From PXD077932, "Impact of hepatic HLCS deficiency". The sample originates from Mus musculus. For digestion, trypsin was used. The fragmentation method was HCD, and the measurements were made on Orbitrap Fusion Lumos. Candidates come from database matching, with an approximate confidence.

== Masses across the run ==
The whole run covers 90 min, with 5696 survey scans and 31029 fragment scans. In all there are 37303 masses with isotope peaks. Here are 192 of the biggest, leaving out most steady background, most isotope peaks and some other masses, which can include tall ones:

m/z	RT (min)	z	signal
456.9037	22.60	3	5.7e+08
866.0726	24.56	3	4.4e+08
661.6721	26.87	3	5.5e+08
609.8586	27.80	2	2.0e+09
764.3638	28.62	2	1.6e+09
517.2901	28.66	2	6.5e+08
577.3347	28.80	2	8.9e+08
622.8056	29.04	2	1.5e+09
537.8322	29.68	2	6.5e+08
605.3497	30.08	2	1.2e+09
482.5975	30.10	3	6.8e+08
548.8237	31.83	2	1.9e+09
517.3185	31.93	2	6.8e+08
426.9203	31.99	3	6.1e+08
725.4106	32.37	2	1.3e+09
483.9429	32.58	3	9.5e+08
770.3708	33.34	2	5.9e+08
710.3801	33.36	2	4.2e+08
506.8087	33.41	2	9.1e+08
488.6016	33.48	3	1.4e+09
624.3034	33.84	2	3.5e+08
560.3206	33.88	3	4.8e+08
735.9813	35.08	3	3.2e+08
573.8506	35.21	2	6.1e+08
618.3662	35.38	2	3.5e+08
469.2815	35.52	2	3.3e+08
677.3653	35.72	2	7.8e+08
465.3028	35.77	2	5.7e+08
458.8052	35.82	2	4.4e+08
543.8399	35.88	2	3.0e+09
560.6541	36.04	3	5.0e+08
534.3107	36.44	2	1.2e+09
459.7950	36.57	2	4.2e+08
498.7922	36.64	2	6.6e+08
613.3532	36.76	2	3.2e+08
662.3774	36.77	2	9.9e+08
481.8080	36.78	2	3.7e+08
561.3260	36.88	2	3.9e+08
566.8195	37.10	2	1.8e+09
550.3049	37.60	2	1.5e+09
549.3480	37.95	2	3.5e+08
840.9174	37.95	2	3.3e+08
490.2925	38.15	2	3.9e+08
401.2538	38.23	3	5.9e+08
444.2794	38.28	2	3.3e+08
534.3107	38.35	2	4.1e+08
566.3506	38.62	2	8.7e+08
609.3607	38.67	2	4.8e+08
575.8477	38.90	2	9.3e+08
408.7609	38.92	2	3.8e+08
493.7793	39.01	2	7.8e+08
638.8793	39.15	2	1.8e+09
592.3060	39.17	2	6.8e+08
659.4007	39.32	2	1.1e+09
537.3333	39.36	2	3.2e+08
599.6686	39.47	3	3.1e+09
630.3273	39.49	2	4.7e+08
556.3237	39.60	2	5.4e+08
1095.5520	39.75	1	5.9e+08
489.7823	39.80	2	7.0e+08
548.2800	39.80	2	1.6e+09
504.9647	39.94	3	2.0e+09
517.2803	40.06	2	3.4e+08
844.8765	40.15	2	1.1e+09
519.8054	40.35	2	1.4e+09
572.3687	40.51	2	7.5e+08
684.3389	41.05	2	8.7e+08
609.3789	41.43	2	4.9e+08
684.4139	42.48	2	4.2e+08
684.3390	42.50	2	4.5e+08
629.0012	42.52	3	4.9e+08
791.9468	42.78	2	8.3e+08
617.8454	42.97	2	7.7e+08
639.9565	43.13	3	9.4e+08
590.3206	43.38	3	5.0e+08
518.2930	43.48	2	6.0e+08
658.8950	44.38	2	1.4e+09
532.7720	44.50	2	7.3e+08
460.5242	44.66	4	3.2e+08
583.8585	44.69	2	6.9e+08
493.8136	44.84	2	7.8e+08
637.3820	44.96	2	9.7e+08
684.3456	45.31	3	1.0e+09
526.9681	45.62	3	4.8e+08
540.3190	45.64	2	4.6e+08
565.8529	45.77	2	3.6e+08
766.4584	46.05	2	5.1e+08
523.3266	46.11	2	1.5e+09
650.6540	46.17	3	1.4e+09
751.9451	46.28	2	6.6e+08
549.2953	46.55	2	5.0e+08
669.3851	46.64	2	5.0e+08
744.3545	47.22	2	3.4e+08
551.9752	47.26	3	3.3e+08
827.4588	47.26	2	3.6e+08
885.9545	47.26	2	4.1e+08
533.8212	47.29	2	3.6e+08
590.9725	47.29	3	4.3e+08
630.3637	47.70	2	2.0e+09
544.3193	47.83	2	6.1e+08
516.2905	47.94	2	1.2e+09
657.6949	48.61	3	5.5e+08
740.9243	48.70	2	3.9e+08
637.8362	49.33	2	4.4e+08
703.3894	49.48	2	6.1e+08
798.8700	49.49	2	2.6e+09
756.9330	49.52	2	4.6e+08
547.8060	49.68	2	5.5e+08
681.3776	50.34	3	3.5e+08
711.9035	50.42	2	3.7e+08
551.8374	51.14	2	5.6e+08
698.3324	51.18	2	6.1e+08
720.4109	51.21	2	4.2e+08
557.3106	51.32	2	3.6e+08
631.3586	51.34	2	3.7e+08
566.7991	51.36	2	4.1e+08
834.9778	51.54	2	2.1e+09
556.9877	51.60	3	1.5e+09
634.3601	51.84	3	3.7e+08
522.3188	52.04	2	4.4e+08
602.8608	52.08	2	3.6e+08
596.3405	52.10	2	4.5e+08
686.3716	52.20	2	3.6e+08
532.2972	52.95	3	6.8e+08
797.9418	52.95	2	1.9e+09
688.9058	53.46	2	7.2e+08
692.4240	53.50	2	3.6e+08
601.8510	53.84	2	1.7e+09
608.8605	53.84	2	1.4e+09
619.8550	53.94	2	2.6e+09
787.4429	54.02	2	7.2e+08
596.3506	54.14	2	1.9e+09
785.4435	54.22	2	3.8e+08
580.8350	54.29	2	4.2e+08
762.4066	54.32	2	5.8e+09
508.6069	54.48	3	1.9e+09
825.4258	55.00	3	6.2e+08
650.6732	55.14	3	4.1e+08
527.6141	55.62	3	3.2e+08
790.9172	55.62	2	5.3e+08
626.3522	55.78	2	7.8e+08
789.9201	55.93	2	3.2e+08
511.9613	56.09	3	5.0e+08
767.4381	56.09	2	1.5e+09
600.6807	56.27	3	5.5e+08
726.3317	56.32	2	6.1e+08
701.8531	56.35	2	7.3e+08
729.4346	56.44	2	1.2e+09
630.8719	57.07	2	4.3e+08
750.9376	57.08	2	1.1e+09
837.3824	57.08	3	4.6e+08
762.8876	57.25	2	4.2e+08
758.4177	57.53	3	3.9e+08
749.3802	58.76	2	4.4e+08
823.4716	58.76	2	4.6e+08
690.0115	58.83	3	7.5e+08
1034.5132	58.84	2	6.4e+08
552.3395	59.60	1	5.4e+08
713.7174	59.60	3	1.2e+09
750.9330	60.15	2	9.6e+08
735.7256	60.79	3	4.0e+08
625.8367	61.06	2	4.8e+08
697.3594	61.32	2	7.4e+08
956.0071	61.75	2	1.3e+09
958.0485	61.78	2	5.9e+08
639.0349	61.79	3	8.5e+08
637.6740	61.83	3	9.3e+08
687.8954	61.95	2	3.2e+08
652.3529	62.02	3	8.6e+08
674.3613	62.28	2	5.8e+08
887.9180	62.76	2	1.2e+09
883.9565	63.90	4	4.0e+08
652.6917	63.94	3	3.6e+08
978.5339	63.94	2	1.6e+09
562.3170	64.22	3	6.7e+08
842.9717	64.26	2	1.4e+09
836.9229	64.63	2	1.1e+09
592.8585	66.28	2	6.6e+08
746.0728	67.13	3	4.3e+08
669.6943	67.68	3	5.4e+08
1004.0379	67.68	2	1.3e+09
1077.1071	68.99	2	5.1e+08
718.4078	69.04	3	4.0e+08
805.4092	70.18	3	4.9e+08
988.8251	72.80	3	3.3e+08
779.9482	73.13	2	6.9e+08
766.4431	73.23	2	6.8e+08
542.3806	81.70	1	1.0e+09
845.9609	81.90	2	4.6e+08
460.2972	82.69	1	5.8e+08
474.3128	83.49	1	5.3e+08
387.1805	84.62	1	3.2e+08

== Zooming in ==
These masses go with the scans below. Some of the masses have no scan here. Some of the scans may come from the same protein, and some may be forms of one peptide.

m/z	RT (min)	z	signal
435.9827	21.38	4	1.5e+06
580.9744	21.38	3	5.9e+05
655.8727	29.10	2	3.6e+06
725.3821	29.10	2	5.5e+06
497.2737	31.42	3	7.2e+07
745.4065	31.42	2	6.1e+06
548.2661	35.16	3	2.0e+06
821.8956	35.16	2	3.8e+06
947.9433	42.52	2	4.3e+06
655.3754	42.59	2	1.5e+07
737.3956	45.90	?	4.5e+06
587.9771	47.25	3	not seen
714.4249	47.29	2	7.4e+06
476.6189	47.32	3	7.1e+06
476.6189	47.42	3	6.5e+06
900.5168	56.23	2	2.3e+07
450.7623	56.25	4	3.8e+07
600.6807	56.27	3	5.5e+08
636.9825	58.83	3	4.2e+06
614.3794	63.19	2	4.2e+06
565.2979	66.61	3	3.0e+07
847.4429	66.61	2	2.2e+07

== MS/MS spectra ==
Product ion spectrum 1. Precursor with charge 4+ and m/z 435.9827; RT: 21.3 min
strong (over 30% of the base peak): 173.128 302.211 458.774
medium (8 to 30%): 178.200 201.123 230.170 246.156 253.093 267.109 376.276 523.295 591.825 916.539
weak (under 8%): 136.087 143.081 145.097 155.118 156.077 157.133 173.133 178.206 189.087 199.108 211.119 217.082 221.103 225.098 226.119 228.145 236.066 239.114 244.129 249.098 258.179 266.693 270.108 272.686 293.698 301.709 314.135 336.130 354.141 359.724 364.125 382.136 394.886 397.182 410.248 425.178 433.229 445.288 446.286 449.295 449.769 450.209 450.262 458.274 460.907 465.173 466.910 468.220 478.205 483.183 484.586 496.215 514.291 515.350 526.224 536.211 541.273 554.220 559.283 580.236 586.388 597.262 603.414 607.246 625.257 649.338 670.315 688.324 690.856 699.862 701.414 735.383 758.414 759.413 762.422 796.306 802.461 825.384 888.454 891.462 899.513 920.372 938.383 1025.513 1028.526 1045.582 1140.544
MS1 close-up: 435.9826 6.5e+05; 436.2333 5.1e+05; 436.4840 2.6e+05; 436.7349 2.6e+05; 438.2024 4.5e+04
Top hit: SIAATDHEPTDARK[TMT6plex]
Assignment confidence: 99%
Source protein: Glutamyl aminopeptidase (Enpep, P16406)
Fragment assignments: 143.081 (internal AA), 173.128 (a2+), 189.087 (internal TD-CO), 199.108 (internal PT), 201.123 (b2+), 217.082 (internal TD), 225.098 (internal DH-CO), 226.119 (internal AAT-H2O), 228.145 (internal AR), 230.170 (intact tag), 239.114 (internal HE-CO), 244.129 (internal AAT), 249.098 (internal HE-H2O), 253.093 (internal DH), 258.179 (y2-NH3++), 266.693 (y2++), 267.109 (internal HE), 293.698 (y3-NH3++), 302.211 (y3++), 314.135 (internal PTD), 336.130 (internal TDH-H2O), 354.141 (internal TDH), 359.724 (y4++), 364.125 (internal DHE-H2O), 376.276 (y1+), 382.136 (internal DHE), 394.886 (y8+++), 410.248 (y5++), 425.178 (internal ATDH), 433.229 (y9+++), 449.769 (y6-H2O++), 450.262 (y6-NH3++), 458.774 (y6++), 466.910 (y10+++), 483.183 (internal TDHE), 514.291 (y7-H2O++), 515.350 (y2-NH3+), 523.295 (y7++), 541.273 (internal PTDAR), 586.388 (y3-NH3+), 591.825 (y8++), 603.414 (y3+), 649.338 (y9++), 690.856 (y10-H2O++), 699.862 (y10++), 701.414 (y4-NH3+), 735.383 (y11++), 802.461 (y5-NH3+), 899.513 (y6-NH3+), 916.539 (y6+), 1045.582 (y7+)

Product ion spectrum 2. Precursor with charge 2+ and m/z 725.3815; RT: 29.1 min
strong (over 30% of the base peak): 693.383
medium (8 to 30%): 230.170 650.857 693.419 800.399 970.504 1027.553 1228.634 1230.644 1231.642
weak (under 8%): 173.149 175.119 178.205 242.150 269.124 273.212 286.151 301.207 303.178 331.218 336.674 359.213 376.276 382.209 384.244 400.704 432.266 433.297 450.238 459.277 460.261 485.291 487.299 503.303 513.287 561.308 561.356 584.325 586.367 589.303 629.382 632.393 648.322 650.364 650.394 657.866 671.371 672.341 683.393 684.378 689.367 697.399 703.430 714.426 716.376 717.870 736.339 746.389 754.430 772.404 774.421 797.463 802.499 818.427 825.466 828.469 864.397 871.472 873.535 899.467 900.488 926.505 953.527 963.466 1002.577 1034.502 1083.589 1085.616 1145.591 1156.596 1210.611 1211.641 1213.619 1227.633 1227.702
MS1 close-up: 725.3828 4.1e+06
Top hit: [TMT6plex]-ETEM[Oxidation]QVAIQR
Assignment confidence: 90%
Source protein: C-type lectin domain family 4 member F (Clec4f, A0A0R4IZZ5)
Fragment assignments: 175.119 (y1+), 230.170 (intact tag), 286.151 (y2-NH3+), 303.178 (y2+), 331.218 (a1+), 359.213 (b1+), 432.266 (a2+), 460.261 (b2+), 487.299 (y4+), 561.308 (a3+), 586.367 (y5+), 589.303 (b3+), 672.341 (b4-CH4SO+), 693.383 (p-CH4SO++), 697.399 (y6-NH3+), 714.426 (y6+), 716.376 (p-H2O++), 736.339 (b4+), 797.463 (y7-CH4SO+), 800.399 (b5-CH4SO+), 864.397 (b5+), 899.467 (b6-CH4SO+), 926.505 (y8-CH4SO+), 963.466 (b6+), 970.504 (b7-CH4SO+), 1027.553 (y9-CH4SO+), 1034.502 (b7+), 1083.589 (b8-CH4SO+), 1211.641 (b9-CH4SO+)

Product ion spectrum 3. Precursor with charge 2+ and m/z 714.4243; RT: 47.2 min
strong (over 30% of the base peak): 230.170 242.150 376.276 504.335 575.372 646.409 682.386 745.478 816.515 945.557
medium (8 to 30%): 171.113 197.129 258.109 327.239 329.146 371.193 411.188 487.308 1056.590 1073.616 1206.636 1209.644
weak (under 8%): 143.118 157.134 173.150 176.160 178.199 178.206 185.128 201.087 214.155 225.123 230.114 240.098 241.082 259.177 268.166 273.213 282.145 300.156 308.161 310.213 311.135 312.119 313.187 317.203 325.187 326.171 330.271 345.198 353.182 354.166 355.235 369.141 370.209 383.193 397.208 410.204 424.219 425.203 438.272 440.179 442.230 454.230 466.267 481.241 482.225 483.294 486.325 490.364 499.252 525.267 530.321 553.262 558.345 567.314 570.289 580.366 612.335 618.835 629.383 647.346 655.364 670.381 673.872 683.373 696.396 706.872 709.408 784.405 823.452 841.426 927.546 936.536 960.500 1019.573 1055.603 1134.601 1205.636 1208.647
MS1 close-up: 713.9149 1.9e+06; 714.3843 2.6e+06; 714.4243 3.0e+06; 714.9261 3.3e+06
Top hit: LGALQEAVAAQK[TMT6plex]
Assignment confidence: 99%
Source protein: C-type lectin domain family 4 member F (Clec4f, A0A0R4IZZ5)
Fragment assignments: 143.118 (a2+), 157.134 (internal AL-CO), 171.113 (b2+), 185.128 (internal AL), 201.087 (internal EA), 214.155 (a3+), 230.114 (internal QE-CO), 230.170 (intact tag), 240.098 (internal QE-H2O), 242.150 (b3+), 258.109 (internal QE), 282.145 (internal EAV-H2O), 300.156 (internal EAV), 311.135 (internal QEA-H2O), 313.187 (internal ALQ), 327.239 (a4+), 329.146 (internal QEA), 353.182 (internal LQE-H2O), 355.235 (b4+), 370.209 (internal GALQ), 371.193 (internal LQE), 376.276 (y1+), 442.230 (internal ALQE), 466.267 (b5-NH3+), 483.294 (b5+), 486.325 (y2-H2O+), 487.308 (y2-NH3+), 504.335 (y2+), 558.345 (y3-NH3+), 575.372 (y3+), 612.335 (b6+), 646.409 (y4+), 683.373 (b7+), 745.478 (y5+), 816.515 (y6+), 927.546 (y7-H2O+), 945.557 (y7+), 1055.603 (y8-H2O+), 1056.590 (y8-NH3+), 1073.616 (y8+)

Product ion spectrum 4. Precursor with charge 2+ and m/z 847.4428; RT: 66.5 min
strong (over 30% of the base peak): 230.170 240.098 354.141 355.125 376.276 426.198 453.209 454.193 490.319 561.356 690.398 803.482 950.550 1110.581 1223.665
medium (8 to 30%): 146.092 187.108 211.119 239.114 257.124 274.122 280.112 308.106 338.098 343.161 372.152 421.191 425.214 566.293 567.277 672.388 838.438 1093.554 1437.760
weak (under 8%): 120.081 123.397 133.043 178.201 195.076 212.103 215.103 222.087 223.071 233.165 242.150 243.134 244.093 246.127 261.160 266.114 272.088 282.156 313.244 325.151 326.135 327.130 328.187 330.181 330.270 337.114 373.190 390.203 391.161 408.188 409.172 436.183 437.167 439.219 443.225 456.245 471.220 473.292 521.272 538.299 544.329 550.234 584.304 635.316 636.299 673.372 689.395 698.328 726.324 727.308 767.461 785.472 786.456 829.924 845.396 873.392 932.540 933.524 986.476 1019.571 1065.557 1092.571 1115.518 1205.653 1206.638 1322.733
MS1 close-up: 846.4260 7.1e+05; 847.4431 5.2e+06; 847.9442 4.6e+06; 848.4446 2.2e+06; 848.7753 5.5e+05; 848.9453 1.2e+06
Top hit: QQDVLC[Carbamidomethyl]FLEANK[TMT6plex]
Assignment confidence: 99%
Source protein: Adapter Sh3bgrl (Sh3bgrl, Q9JJU8)
Fragment assignments: 120.081 (immonium F), 133.043 (immonium C(cam)), 187.108 (internal DV-CO), 215.103 (internal DV), 230.170 (intact tag), 233.165 (internal FL-CO), 239.114 (b2-H2O+), 240.098 (b2-NH3+), 243.134 (internal LE), 244.093 (internal QD), 246.127 (internal LC[Carbamidomethyl]-CO), 257.124 (b2+), 261.160 (internal FL), 274.122 (internal LC[Carbamidomethyl]), 280.112 (internal C[Carbamidomethyl]F-CO), 308.106 (internal C[Carbamidomethyl]F), 328.187 (internal DVL), 343.161 (internal QDV), 354.141 (b3-H2O+), 355.125 (b3-NH3+), 372.152 (b3+), 373.190 (internal VLC[Carbamidomethyl]), 376.276 (y1+), 390.203 (internal FLE), 421.191 (internal LC[Carbamidomethyl]F), 443.225 (a4+), 453.209 (b4-H2O+), 454.193 (b4-NH3+), 456.245 (internal QDVL), 471.220 (b4+), 473.292 (y2-NH3+), 490.319 (y2+), 544.329 (y3-NH3+), 550.234 (internal C[Carbamidomethyl]FLE), 561.356 (y3+), 566.293 (b5-H2O+), 567.277 (b5-NH3+), 584.304 (b5+), 672.388 (y4-H2O+), 673.372 (y4-NH3+), 690.398 (y4+), 726.324 (b6-H2O+), 727.308 (b6-NH3+), 785.472 (y5-H2O+), 786.456 (y5-NH3+), 803.482 (y5+), 838.438 (p-H2O++), 873.392 (b7-H2O+), 932.540 (y6-H2O+), 933.524 (y6-NH3+), 950.550 (y6+), 986.476 (b8-H2O+), 1092.571 (y7-H2O+), 1093.554 (y7-NH3+), 1110.581 (y7+), 1115.518 (b9-H2O+), 1205.653 (y8-H2O+), 1206.638 (y8-NH3+), 1223.665 (y8+), 1322.733 (y9+), 1437.760 (y10+)

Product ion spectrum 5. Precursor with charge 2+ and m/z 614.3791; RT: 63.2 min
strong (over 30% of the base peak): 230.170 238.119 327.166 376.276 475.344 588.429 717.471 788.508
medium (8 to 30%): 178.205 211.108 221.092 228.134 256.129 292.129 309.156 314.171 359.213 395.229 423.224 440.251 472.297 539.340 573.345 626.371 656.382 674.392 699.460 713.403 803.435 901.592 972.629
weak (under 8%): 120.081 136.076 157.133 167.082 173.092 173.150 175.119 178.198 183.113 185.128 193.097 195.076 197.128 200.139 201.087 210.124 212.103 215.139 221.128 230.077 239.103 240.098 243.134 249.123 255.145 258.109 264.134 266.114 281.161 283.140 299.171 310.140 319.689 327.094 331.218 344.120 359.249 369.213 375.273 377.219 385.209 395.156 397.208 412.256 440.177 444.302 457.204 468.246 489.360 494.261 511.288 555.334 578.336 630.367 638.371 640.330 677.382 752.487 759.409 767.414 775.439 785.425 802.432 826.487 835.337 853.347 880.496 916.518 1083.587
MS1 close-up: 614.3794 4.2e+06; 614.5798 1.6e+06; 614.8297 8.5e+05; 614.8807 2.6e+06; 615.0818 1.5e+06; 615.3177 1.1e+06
Top hit: LTGPAAVELK[TMT6plex]
Assignment confidence: 55%
Next best: LTGPAAEVLK[TMT6plex] - 45%
The order of two neighbouring residues is in doubt.
Source protein: Apoptosis-stimulating of p53 protein 1 (Ppp1r13b, Q62415), if the peptide is right
Fragment assignments (best match): 197.128 (b2-H2O+), 215.139 (b2+), 230.170 (intact tag), 238.119 (internal TGP-H2O), 256.129 (internal TGP), 327.166 (internal TGPA), 359.249 (y1-NH3+), 369.213 (b4+), 376.276 (y1+), 412.256 (a5+), 440.251 (b5+), 468.246 (internal PAAVE), 489.360 (y2+), 511.288 (b6+), 699.460 (y4-H2O+), 717.471 (y4+), 788.508 (y5+)

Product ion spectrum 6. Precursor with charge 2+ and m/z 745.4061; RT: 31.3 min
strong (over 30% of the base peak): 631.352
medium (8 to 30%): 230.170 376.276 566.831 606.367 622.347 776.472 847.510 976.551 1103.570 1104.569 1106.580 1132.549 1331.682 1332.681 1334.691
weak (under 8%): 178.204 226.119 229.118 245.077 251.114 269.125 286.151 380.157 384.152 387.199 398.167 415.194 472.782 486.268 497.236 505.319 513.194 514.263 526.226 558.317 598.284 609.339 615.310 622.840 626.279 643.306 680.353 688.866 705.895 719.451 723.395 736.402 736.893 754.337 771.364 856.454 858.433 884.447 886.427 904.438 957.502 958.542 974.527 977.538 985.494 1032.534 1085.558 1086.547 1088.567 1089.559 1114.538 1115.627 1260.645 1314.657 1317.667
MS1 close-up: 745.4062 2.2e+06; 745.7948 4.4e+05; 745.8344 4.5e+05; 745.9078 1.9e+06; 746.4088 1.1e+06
Top hit: LDEREAGITEK[TMT6plex]
Assignment confidence: 99%
Source protein: Triosephosphate isomerase (Tpi1, P17751)
Fragment assignments: 229.118 (b2+), 230.170 (intact tag), 245.077 (internal DE), 286.151 (internal ER), 376.276 (y1+), 415.194 (internal ERE), 486.268 (a4+), 497.236 (b4-NH3+), 505.319 (y2+), 514.263 (b4+), 558.317 (y8-NH3++), 566.831 (y8++), 606.367 (y3+), 615.310 (a5+), 622.347 (y9-H2O++), 622.840 (y9-NH3++), 626.279 (b5-NH3+), 631.352 (y9++), 643.306 (b5+), 680.353 (y10-NH3++), 688.866 (y10++), 719.451 (y4+), 736.402 (p-H2O++), 736.893 (p-NH3++), 754.337 (b7-NH3+), 771.364 (b7+), 776.472 (y5+), 847.510 (y6+), 856.454 (a8+), 884.447 (b8+), 957.502 (a9+), 958.542 (y7-H2O+), 976.551 (y7+), 985.494 (b9+), 1086.547 (a10+), 1114.538 (b10+), 1115.627 (y8-NH3+)

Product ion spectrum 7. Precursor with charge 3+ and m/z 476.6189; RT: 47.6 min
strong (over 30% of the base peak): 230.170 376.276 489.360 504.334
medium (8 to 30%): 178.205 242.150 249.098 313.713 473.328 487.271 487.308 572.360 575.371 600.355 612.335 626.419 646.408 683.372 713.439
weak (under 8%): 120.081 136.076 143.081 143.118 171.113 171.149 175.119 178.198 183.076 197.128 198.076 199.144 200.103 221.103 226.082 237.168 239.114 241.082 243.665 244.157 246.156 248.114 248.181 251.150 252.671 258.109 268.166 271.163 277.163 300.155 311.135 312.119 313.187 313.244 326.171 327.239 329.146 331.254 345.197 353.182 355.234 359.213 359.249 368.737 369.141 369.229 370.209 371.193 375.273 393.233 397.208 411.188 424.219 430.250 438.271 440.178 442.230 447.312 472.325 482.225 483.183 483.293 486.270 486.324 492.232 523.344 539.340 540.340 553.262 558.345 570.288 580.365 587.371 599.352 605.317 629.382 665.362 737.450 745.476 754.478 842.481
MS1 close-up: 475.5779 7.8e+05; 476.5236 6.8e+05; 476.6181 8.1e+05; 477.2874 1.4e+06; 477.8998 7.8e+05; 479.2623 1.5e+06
The same neutral mass as scan 3, in a different charge state and at about the same time. Shared peaks include scan 3's b5+, b6+, b7+, y1+, y2+, y3+, y4+ and y5+.
Top hit: LGALQEAVAAQK[TMT6plex]
Assignment confidence: 99%
Source protein: C-type lectin domain family 4 member F (Clec4f, A0A0R4IZZ5)
Fragment assignments: 143.118 (a2+), 171.113 (b2+), 230.170 (intact tag), 242.150 (b3+), 244.157 (y2-NH3++), 252.671 (y2++), 300.155 (internal EAV), 311.135 (internal QEA-H2O), 313.187 (internal ALQ), 327.239 (a4+), 329.146 (internal QEA), 353.182 (internal LQE-H2O), 355.234 (b4+), 359.249 (y1-NH3+), 370.209 (internal GALQ), 371.193 (internal LQE), 376.276 (y1+), 442.230 (internal ALQE), 483.293 (b5+), 486.324 (y2-H2O+), 487.308 (y2-NH3+), 504.334 (y2+), 558.345 (y3-NH3+), 575.371 (y3+), 612.335 (b6+), 646.408 (y4+), 665.362 (b7-H2O+), 683.372 (b7+), 745.476 (y5+)

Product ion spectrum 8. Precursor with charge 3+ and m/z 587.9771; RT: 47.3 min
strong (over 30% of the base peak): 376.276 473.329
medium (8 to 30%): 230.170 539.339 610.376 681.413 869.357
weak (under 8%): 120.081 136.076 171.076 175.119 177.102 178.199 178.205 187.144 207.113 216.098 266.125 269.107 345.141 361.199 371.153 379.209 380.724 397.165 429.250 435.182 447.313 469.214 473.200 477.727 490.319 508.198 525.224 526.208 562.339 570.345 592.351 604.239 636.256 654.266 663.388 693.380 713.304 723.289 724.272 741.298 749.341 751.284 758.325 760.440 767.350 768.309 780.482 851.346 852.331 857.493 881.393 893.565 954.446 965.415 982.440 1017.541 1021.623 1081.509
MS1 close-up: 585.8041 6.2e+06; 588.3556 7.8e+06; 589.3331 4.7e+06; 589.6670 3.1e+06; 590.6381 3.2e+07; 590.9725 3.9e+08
Top hit: TNEQMHQLVAAYK[TMT6plex]
Assignment confidence: 99%
Source protein: Annexin A6 (Anxa6, P14824)
Fragment assignments: 136.076 (immonium Y), 216.098 (b2+), 230.170 (intact tag), 266.125 (internal HQ), 269.107 (internal MH), 345.141 (b3+), 371.153 (b6++), 376.276 (y1+), 379.209 (internal HQL), 397.165 (internal QMH), 435.182 (b7++), 473.200 (b4+), 525.224 (internal QMHQ), 526.208 (internal EQMH), 539.339 (y2+), 604.239 (b5+), 610.376 (y3+), 681.413 (y4+), 713.304 (a6+), 723.289 (b6-H2O+), 724.272 (b6-NH3+), 741.298 (b6+), 780.482 (y5+), 851.346 (b7-H2O+), 852.331 (b7-NH3+), 869.357 (b7+), 893.565 (y6+), 954.446 (a8+), 965.415 (b8-NH3+), 982.440 (b8+), 1021.623 (y7+), 1081.509 (b9+)

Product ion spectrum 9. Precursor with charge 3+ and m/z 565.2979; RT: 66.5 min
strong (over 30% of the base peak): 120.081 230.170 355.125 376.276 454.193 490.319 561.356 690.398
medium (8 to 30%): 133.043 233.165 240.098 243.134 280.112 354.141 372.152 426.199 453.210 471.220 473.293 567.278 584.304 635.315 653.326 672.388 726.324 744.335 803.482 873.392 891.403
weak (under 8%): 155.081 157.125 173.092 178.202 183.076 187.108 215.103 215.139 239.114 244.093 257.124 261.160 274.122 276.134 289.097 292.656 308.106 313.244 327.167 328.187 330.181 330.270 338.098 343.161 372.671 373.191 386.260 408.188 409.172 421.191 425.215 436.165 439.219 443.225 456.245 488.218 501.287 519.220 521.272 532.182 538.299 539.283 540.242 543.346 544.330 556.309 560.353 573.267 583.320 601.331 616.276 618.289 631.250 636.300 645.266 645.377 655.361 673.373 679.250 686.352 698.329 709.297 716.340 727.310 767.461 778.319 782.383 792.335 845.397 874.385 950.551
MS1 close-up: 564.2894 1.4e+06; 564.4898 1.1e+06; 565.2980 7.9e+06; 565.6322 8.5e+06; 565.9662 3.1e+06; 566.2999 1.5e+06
Same neutral mass as scan 4, at another charge and at about the same time. Recurring here: scan 4's b4+, b5+, y1+, y2+, y3+, y4+, y5+ and y6+.
Top hit: QQDVLC[Carbamidomethyl]FLEANK[TMT6plex]
Assignment confidence: 99%
Source protein: Adapter Sh3bgrl (Sh3bgrl, Q9JJU8)
Fragment assignments: 120.081 (immonium F), 133.043 (immonium C(cam)), 187.108 (internal DV-CO), 215.103 (internal DV), 215.139 (internal LE-CO), 230.170 (intact tag), 233.165 (internal FL-CO), 239.114 (b2-H2O+), 240.098 (b2-NH3+), 243.134 (internal LE), 244.093 (internal QD), 257.124 (b2+), 261.160 (internal FL), 274.122 (internal LC[Carbamidomethyl]), 280.112 (internal C[Carbamidomethyl]F-CO), 308.106 (internal C[Carbamidomethyl]F), 328.187 (internal DVL), 343.161 (internal QDV), 354.141 (b3-H2O+), 355.125 (b3-NH3+), 372.152 (b3+), 373.191 (internal VLC[Carbamidomethyl]), 376.276 (y1+), 421.191 (internal LC[Carbamidomethyl]F), 443.225 (a4+), 453.210 (b4-H2O+), 454.193 (b4-NH3+), 456.245 (internal QDVL), 471.220 (b4+), 473.293 (y2-NH3+), 488.218 (internal DVLC[Carbamidomethyl]), 490.319 (y2+), 543.346 (y3-H2O+), 544.330 (y3-NH3+), 556.309 (a5+), 561.356 (y3+), 567.278 (b5-NH3+), 584.304 (b5+), 672.388 (y4-H2O+), 673.373 (y4-NH3+), 690.398 (y4+), 716.340 (a6+), 726.324 (b6-H2O+), 727.310 (b6-NH3+), 744.335 (b6+), 803.482 (y5+), 873.392 (b7-H2O+), 874.385 (b7-NH3+), 891.403 (b7+), 950.551 (y6+)

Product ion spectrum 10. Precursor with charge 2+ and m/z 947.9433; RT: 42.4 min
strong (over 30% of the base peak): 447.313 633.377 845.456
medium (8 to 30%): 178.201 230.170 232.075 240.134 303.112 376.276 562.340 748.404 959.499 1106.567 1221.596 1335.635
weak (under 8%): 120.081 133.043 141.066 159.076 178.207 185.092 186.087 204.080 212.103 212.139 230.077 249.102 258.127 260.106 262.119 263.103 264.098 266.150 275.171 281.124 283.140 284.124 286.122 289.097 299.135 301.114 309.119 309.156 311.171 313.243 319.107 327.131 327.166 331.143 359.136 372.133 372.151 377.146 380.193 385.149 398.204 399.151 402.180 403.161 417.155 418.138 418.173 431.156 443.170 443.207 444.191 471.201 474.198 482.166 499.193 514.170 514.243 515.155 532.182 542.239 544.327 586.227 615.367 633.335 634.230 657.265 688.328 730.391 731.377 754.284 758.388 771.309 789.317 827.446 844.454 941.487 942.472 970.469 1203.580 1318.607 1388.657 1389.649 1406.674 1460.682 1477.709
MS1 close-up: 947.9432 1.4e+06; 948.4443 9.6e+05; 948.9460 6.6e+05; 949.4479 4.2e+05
Top hit: GTVC[Carbamidomethyl]AANDFNPDADAK[TMT6plex]
Assignment confidence: 99%
Source protein: Annexin A6 (Anxa6, P14824)
Fragment assignments: 120.081 (immonium F), 133.043 (immonium C(cam)), 141.066 (b2-H2O+), 159.076 (b2+), 186.087 (internal AN), 204.080 (internal C[Carbamidomethyl]A-CO), 212.103 (internal NP), 230.077 (internal ND), 230.170 (intact tag), 232.075 (internal C[Carbamidomethyl]A), 240.134 (b3-H2O+), 260.106 (internal VC[Carbamidomethyl]), 262.119 (internal FN), 263.103 (internal DF), 284.124 (internal PDA), 301.114 (internal AND), 303.112 (internal C[Carbamidomethyl]AA), 327.131 (internal NPD), 331.143 (internal VC[Carbamidomethyl]A), 372.151 (internal AAND), 376.276 (y1+), 377.146 (internal NDF), 399.151 (internal PDAD), 402.180 (internal VC[Carbamidomethyl]AA), 417.155 (internal C[Carbamidomethyl]AAN), 418.173 (b4+), 447.313 (y2+), 471.201 (b5-H2O+), 474.198 (internal DFNP), 542.239 (b6-H2O+), 544.327 (y3-H2O+), 562.340 (y3+), 615.367 (y4-H2O+), 633.377 (y4+), 657.265 (b7-NH3+), 730.391 (y5-H2O+), 731.377 (y5-NH3+), 748.404 (y5+), 771.309 (b8-H2O+), 789.317 (b8+), 827.446 (y6-H2O+), 845.456 (y6+), 941.487 (y7-H2O+), 942.472 (y7-NH3+), 959.499 (y7+), 1106.567 (y8+), 1203.580 (y9-H2O+), 1221.596 (y9+), 1318.607 (y10-NH3+), 1335.635 (y10+), 1388.657 (y11-H2O+), 1389.649 (y11-NH3+), 1406.674 (y11+), 1460.682 (y12-NH3+), 1477.709 (y12+)

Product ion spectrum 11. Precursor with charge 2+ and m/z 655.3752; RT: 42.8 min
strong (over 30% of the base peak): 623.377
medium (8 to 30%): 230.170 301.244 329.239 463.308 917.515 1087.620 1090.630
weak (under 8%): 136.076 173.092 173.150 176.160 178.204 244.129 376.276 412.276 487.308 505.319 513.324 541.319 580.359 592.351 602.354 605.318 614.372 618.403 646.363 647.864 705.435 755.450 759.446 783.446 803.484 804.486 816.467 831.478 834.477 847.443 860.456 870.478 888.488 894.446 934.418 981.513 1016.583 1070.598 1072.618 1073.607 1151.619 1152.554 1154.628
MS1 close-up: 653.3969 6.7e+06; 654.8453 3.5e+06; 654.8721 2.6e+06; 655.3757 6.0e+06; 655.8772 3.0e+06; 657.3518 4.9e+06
Top hit: [TMT6plex]-VM[Oxidation]ELESK[TMT6plex]
Assignment confidence: 99%
Source protein: Platelet-activating factor acetylhydrolase IB subunit beta (Pafah1b1, P63005)
Fragment assignments: 230.170 (intact tag), 301.244 (a1+), 329.239 (b1+), 376.276 (y1+), 412.276 (b2-CH4SO+), 463.308 (y2+), 541.319 (b3-CH4SO+), 592.351 (y3+), 605.318 (b3+), 623.377 (p-CH4SO++), 705.435 (y4+), 783.446 (b5-CH4SO+), 816.467 (y5-H2O+), 834.477 (y5+), 847.443 (b5+), 870.478 (b6-CH4SO+), 917.515 (y6-CH4SO+), 981.513 (y6+)

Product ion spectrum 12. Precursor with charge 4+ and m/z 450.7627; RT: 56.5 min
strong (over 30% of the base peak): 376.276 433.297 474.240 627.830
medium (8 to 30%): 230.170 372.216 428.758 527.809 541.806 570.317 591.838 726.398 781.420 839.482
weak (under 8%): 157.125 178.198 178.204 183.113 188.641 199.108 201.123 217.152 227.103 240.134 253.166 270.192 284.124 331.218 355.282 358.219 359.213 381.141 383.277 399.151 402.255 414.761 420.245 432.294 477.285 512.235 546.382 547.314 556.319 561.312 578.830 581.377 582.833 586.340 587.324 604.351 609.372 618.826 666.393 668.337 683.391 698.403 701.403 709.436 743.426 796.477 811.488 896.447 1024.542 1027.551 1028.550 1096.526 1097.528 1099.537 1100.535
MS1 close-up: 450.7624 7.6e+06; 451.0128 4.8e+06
Top hit: [TMT6plex]-EDLRLPEGDLGK[TMT6plex]
Assignment confidence: 99%
Source protein: Eukaryotic translation initiation factor 5A-1 (Eif5a, P63242)
Fragment assignments: 188.641 (y1++), 199.108 (internal PE-CO), 217.152 (y2++), 227.103 (internal PE), 230.170 (intact tag), 270.192 (internal LR), 284.124 (internal PEG), 331.218 (a1+), 359.213 (b1+), 372.216 (b4++), 376.276 (y1+), 383.277 (internal LRL), 399.151 (internal PEGD), 420.245 (b5-NH3++), 428.758 (b5++), 433.297 (y2+), 474.240 (b2+), 477.285 (b6++), 512.235 (internal PEGDL), 541.806 (b7++), 546.382 (y3+), 561.312 (b8-H2O++), 570.317 (b8++), 587.324 (b3+), 618.826 (b9-H2O++), 627.830 (b9++), 701.403 (y5-NH3+), 726.398 (b4-NH3+), 743.426 (b4+), 839.482 (b5-NH3+)

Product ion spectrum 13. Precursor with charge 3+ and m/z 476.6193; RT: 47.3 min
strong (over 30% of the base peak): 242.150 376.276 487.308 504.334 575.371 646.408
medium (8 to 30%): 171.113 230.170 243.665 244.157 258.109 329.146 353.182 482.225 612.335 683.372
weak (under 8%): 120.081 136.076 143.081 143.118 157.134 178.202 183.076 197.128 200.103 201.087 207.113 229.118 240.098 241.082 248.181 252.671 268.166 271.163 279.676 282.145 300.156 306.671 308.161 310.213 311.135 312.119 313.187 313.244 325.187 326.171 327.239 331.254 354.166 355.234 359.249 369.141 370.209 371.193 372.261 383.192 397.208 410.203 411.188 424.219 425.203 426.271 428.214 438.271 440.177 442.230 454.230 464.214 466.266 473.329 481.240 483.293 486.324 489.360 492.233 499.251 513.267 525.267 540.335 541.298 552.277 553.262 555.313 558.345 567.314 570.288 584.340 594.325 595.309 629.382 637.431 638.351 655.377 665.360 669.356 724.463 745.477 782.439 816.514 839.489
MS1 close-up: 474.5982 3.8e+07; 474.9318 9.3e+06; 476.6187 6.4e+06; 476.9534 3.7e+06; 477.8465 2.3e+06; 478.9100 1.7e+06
Same precursor as scan 7 and at about the same time. Shared peaks include scan 7's b6+, b7+, y1+, y2+, y2++, y3+, y4+ and y5+.
Top hit: LGALQEAVAAQK[TMT6plex]
Assignment confidence: 99%
Source protein: C-type lectin domain family 4 member F (Clec4f, A0A0R4IZZ5)
Fragment assignments: 143.081 (internal AA), 143.118 (a2+), 171.113 (b2+), 183.076 (internal EA-H2O), 200.103 (internal AQ), 201.087 (internal EA), 230.170 (intact tag), 240.098 (internal QE-H2O), 242.150 (b3+), 244.157 (y2-NH3++), 252.671 (y2++), 258.109 (internal QE), 279.676 (y3-NH3++), 282.145 (internal EAV-H2O), 300.156 (internal EAV), 311.135 (internal QEA-H2O), 313.187 (internal ALQ), 327.239 (a4+), 329.146 (internal QEA), 353.182 (internal LQE-H2O), 355.234 (b4+), 359.249 (y1-NH3+), 370.209 (internal GALQ), 371.193 (internal LQE), 376.276 (y1+), 428.214 (internal QEAV), 442.230 (internal ALQE), 466.266 (b5-NH3+), 483.293 (b5+), 486.324 (y2-H2O+), 487.308 (y2-NH3+), 504.334 (y2+), 558.345 (y3-NH3+), 575.371 (y3+), 584.340 (a6+), 594.325 (b6-H2O+), 595.309 (b6-NH3+), 612.335 (b6+), 646.408 (y4+), 655.377 (a7+), 665.360 (b7-H2O+), 683.372 (b7+), 745.477 (y5+), 782.439 (b8+), 816.514 (y6+)

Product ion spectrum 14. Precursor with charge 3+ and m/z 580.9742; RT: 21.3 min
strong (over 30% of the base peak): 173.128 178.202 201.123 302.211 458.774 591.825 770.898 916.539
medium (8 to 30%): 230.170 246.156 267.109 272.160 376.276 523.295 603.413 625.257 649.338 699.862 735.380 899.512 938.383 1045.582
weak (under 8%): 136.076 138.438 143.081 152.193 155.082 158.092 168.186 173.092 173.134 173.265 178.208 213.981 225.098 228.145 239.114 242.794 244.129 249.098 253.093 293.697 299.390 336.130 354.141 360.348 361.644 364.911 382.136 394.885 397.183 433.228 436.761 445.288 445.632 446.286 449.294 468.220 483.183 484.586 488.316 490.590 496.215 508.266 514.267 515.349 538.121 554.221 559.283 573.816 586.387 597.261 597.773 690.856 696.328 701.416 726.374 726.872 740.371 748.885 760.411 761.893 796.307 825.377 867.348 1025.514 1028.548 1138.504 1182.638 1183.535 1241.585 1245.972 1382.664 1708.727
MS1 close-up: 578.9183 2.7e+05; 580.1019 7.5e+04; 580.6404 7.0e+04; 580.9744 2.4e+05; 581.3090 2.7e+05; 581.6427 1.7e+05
Same neutral mass as scan 1, in a different charge state and at about the same time. Recurring here: scan 1's y6+, y6++, y7+, y7++, y8++, y9++, y10++ and y11++.
Top hit: SIAATDHEPTDARK[TMT6plex]
Assignment confidence: 99%
Source protein: Glutamyl aminopeptidase (Enpep, P16406)
Fragment assignments: 143.081 (internal AA), 155.082 (internal AT-H2O), 173.092 (internal AT), 173.128 (a2+), 201.123 (b2+), 225.098 (internal DH-CO), 228.145 (internal AR), 230.170 (intact tag), 239.114 (internal HE-CO), 244.129 (internal AAT), 249.098 (internal HE-H2O), 253.093 (internal DH), 267.109 (internal HE), 272.160 (b3+), 293.697 (y3-NH3++), 302.211 (y3++), 336.130 (internal TDH-H2O), 354.141 (internal TDH), 376.276 (y1+), 382.136 (internal DHE), 458.774 (y6++), 483.183 (internal TDHE), 490.590 (y11+++), 514.267 (y12+++), 515.349 (y2-NH3+), 523.295 (y7++), 586.387 (y3-NH3+), 591.825 (y8++), 603.413 (y3+), 649.338 (y9++), 690.856 (y10-H2O++), 696.328 (b7+), 699.862 (y10++), 701.416 (y4-NH3+), 726.374 (y11-H2O++), 726.872 (y11-NH3++), 735.380 (y11++), 761.893 (y12-H2O++), 770.898 (y12++), 825.377 (b8+), 899.512 (y6-NH3+), 916.539 (y6+), 1028.548 (y7-NH3+), 1045.582 (y7+), 1138.504 (b11+), 1182.638 (y8+)

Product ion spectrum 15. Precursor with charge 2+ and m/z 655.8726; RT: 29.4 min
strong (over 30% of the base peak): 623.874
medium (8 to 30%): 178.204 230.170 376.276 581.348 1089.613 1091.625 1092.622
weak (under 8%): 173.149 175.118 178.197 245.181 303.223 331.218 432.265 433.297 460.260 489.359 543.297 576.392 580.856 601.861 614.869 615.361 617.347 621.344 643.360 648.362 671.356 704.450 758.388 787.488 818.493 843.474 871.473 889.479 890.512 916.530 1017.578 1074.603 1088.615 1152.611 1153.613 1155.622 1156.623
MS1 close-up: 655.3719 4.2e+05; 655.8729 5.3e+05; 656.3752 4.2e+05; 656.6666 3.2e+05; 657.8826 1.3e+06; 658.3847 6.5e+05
Top hit: [TMT6plex]-TEM[Oxidation]QSLK[TMT6plex]
Assignment confidence: 90%
Source protein: C-type lectin domain family 4 member F (Clec4f, A0A0R4IZZ5)
Fragment assignments: 230.170 (intact tag), 303.223 (a1+), 331.218 (b1+), 376.276 (y1+), 432.265 (a2+), 460.260 (b2+), 489.359 (y2+), 543.297 (b3-CH4SO+), 576.392 (y3+), 623.874 (p-CH4SO++), 671.356 (b4-CH4SO+), 704.450 (y4+), 758.388 (b5-CH4SO+), 787.488 (y5-CH4SO+), 871.473 (b6-CH4SO+), 916.530 (y6-CH4SO+)

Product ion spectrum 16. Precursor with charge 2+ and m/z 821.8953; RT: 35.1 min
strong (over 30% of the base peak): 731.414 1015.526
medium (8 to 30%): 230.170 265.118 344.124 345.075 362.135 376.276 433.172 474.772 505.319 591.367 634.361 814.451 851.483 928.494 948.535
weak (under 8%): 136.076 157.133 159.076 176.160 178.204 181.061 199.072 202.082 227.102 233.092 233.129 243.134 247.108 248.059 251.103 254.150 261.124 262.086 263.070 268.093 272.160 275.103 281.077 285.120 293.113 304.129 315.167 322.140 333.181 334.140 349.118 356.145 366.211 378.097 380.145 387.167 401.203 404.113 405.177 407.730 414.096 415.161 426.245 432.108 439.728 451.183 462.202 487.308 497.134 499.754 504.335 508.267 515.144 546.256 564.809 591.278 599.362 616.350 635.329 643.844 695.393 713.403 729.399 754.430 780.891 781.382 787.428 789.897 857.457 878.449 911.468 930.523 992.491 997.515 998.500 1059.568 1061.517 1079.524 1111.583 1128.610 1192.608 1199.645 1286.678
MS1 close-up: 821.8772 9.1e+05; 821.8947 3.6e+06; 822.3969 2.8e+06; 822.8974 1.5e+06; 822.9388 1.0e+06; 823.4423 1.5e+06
Top hit: EYSALSNM[Oxidation]PEEK[TMT6plex]
Assignment confidence: 99%
Source protein: Glutamyl aminopeptidase (Enpep, P16406)
Fragment assignments: 136.076 (immonium Y), 159.076 (internal SA), 202.082 (internal SN), 227.102 (internal PE), 230.170 (intact tag), 233.092 (internal YS-H2O), 251.103 (internal YS), 254.150 (internal SAL-H2O), 262.086 (internal NM[Oxidation]), 265.118 (a2+), 272.160 (internal SAL), 275.103 (b2-H2O+), 293.113 (b2+), 304.129 (internal YSA-H2O), 315.167 (internal LSN), 322.140 (internal YSA), 349.118 (internal SNM[Oxidation]), 356.145 (internal PEE), 362.135 (b3-H2O+), 376.276 (y1+), 380.145 (b3+), 433.172 (b4-H2O+), 451.183 (b4+), 462.202 (internal LSNM[Oxidation]), 487.308 (y2-H2O+), 505.319 (y2+), 546.256 (b5-H2O+), 616.350 (y3-H2O+), 634.361 (y3+), 713.403 (y4-H2O+), 731.414 (y4+), 789.897 (p-CH4SO++), 814.451 (y5-CH4SO+), 878.449 (y5+), 928.494 (y6-CH4SO+), 992.491 (y6+), 1015.526 (y7-CH4SO+), 1061.517 (y7-H2O+), 1079.524 (y7+), 1128.610 (y8-CH4SO+), 1192.608 (y8+), 1199.645 (y9-CH4SO+), 1286.678 (y10-CH4SO+)

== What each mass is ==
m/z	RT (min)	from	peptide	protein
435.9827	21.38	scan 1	SIAATDHEPTDARK[TMT6plex]	Enpep
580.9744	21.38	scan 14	SIAATDHEPTDARK[TMT6plex]	Enpep
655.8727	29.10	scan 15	[TMT6plex]-TEM[Oxidation]QSLK[TMT6plex]	Clec4f
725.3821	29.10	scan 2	[TMT6plex]-ETEM[Oxidation]QVAIQR	Clec4f
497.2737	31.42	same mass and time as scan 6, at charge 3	LDEREAGITEK[TMT6plex]	Tpi1
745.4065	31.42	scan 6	LDEREAGITEK[TMT6plex]	Tpi1
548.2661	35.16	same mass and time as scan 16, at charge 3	EYSALSNM[Oxidation]PEEK[TMT6plex]	Enpep
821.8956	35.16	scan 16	EYSALSNM[Oxidation]PEEK[TMT6plex]	Enpep
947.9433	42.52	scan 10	GTVC[Carbamidomethyl]AANDFNPDADAK[TMT6plex]	Anxa6
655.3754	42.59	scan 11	[TMT6plex]-VM[Oxidation]ELESK[TMT6plex]	Pafah1b1
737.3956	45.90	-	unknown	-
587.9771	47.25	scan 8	TNEQMHQLVAAYK[TMT6plex]	Anxa6
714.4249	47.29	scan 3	LGALQEAVAAQK[TMT6plex]	Clec4f
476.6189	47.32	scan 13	LGALQEAVAAQK[TMT6plex]	Clec4f
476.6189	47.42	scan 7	LGALQEAVAAQK[TMT6plex]	Clec4f
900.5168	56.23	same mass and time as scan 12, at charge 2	[TMT6plex]-EDLRLPEGDLGK[TMT6plex]	Eif5a
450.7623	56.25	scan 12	[TMT6plex]-EDLRLPEGDLGK[TMT6plex]	Eif5a
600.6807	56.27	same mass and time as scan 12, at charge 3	[TMT6plex]-EDLRLPEGDLGK[TMT6plex]	Eif5a
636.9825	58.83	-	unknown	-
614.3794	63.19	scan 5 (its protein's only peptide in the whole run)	LTGPAAVELK[TMT6plex] (uncertain)	Ppp1r13b, if the peptide is right (rests on one peptide)
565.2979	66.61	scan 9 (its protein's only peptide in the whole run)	QQDVLC[Carbamidomethyl]FLEANK[TMT6plex]	Sh3bgrl (rests on one peptide)
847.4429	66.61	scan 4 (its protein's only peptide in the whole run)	QQDVLC[Carbamidomethyl]FLEANK[TMT6plex]	Sh3bgrl (rests on one peptide)

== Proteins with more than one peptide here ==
- Scans 1, 14 and 16: 2 peptides of Glutamyl aminopeptidase (Enpep, P16406). These scans cover residues 208-221 and 244-255 of its 945 residues.
- Scans 2, 3, 7, 13 and 15: 3 peptides of C-type lectin domain family 4 member F (Clec4f, A0A0R4IZZ5). These scans cover residues 99-108, 362-368 and 388-399 of its 548 residues.
- Scans 8 and 10: 2 peptides of Annexin A6 (Anxa6, P14824). These scans cover residues 123-135 and 355-370 of its 673 residues.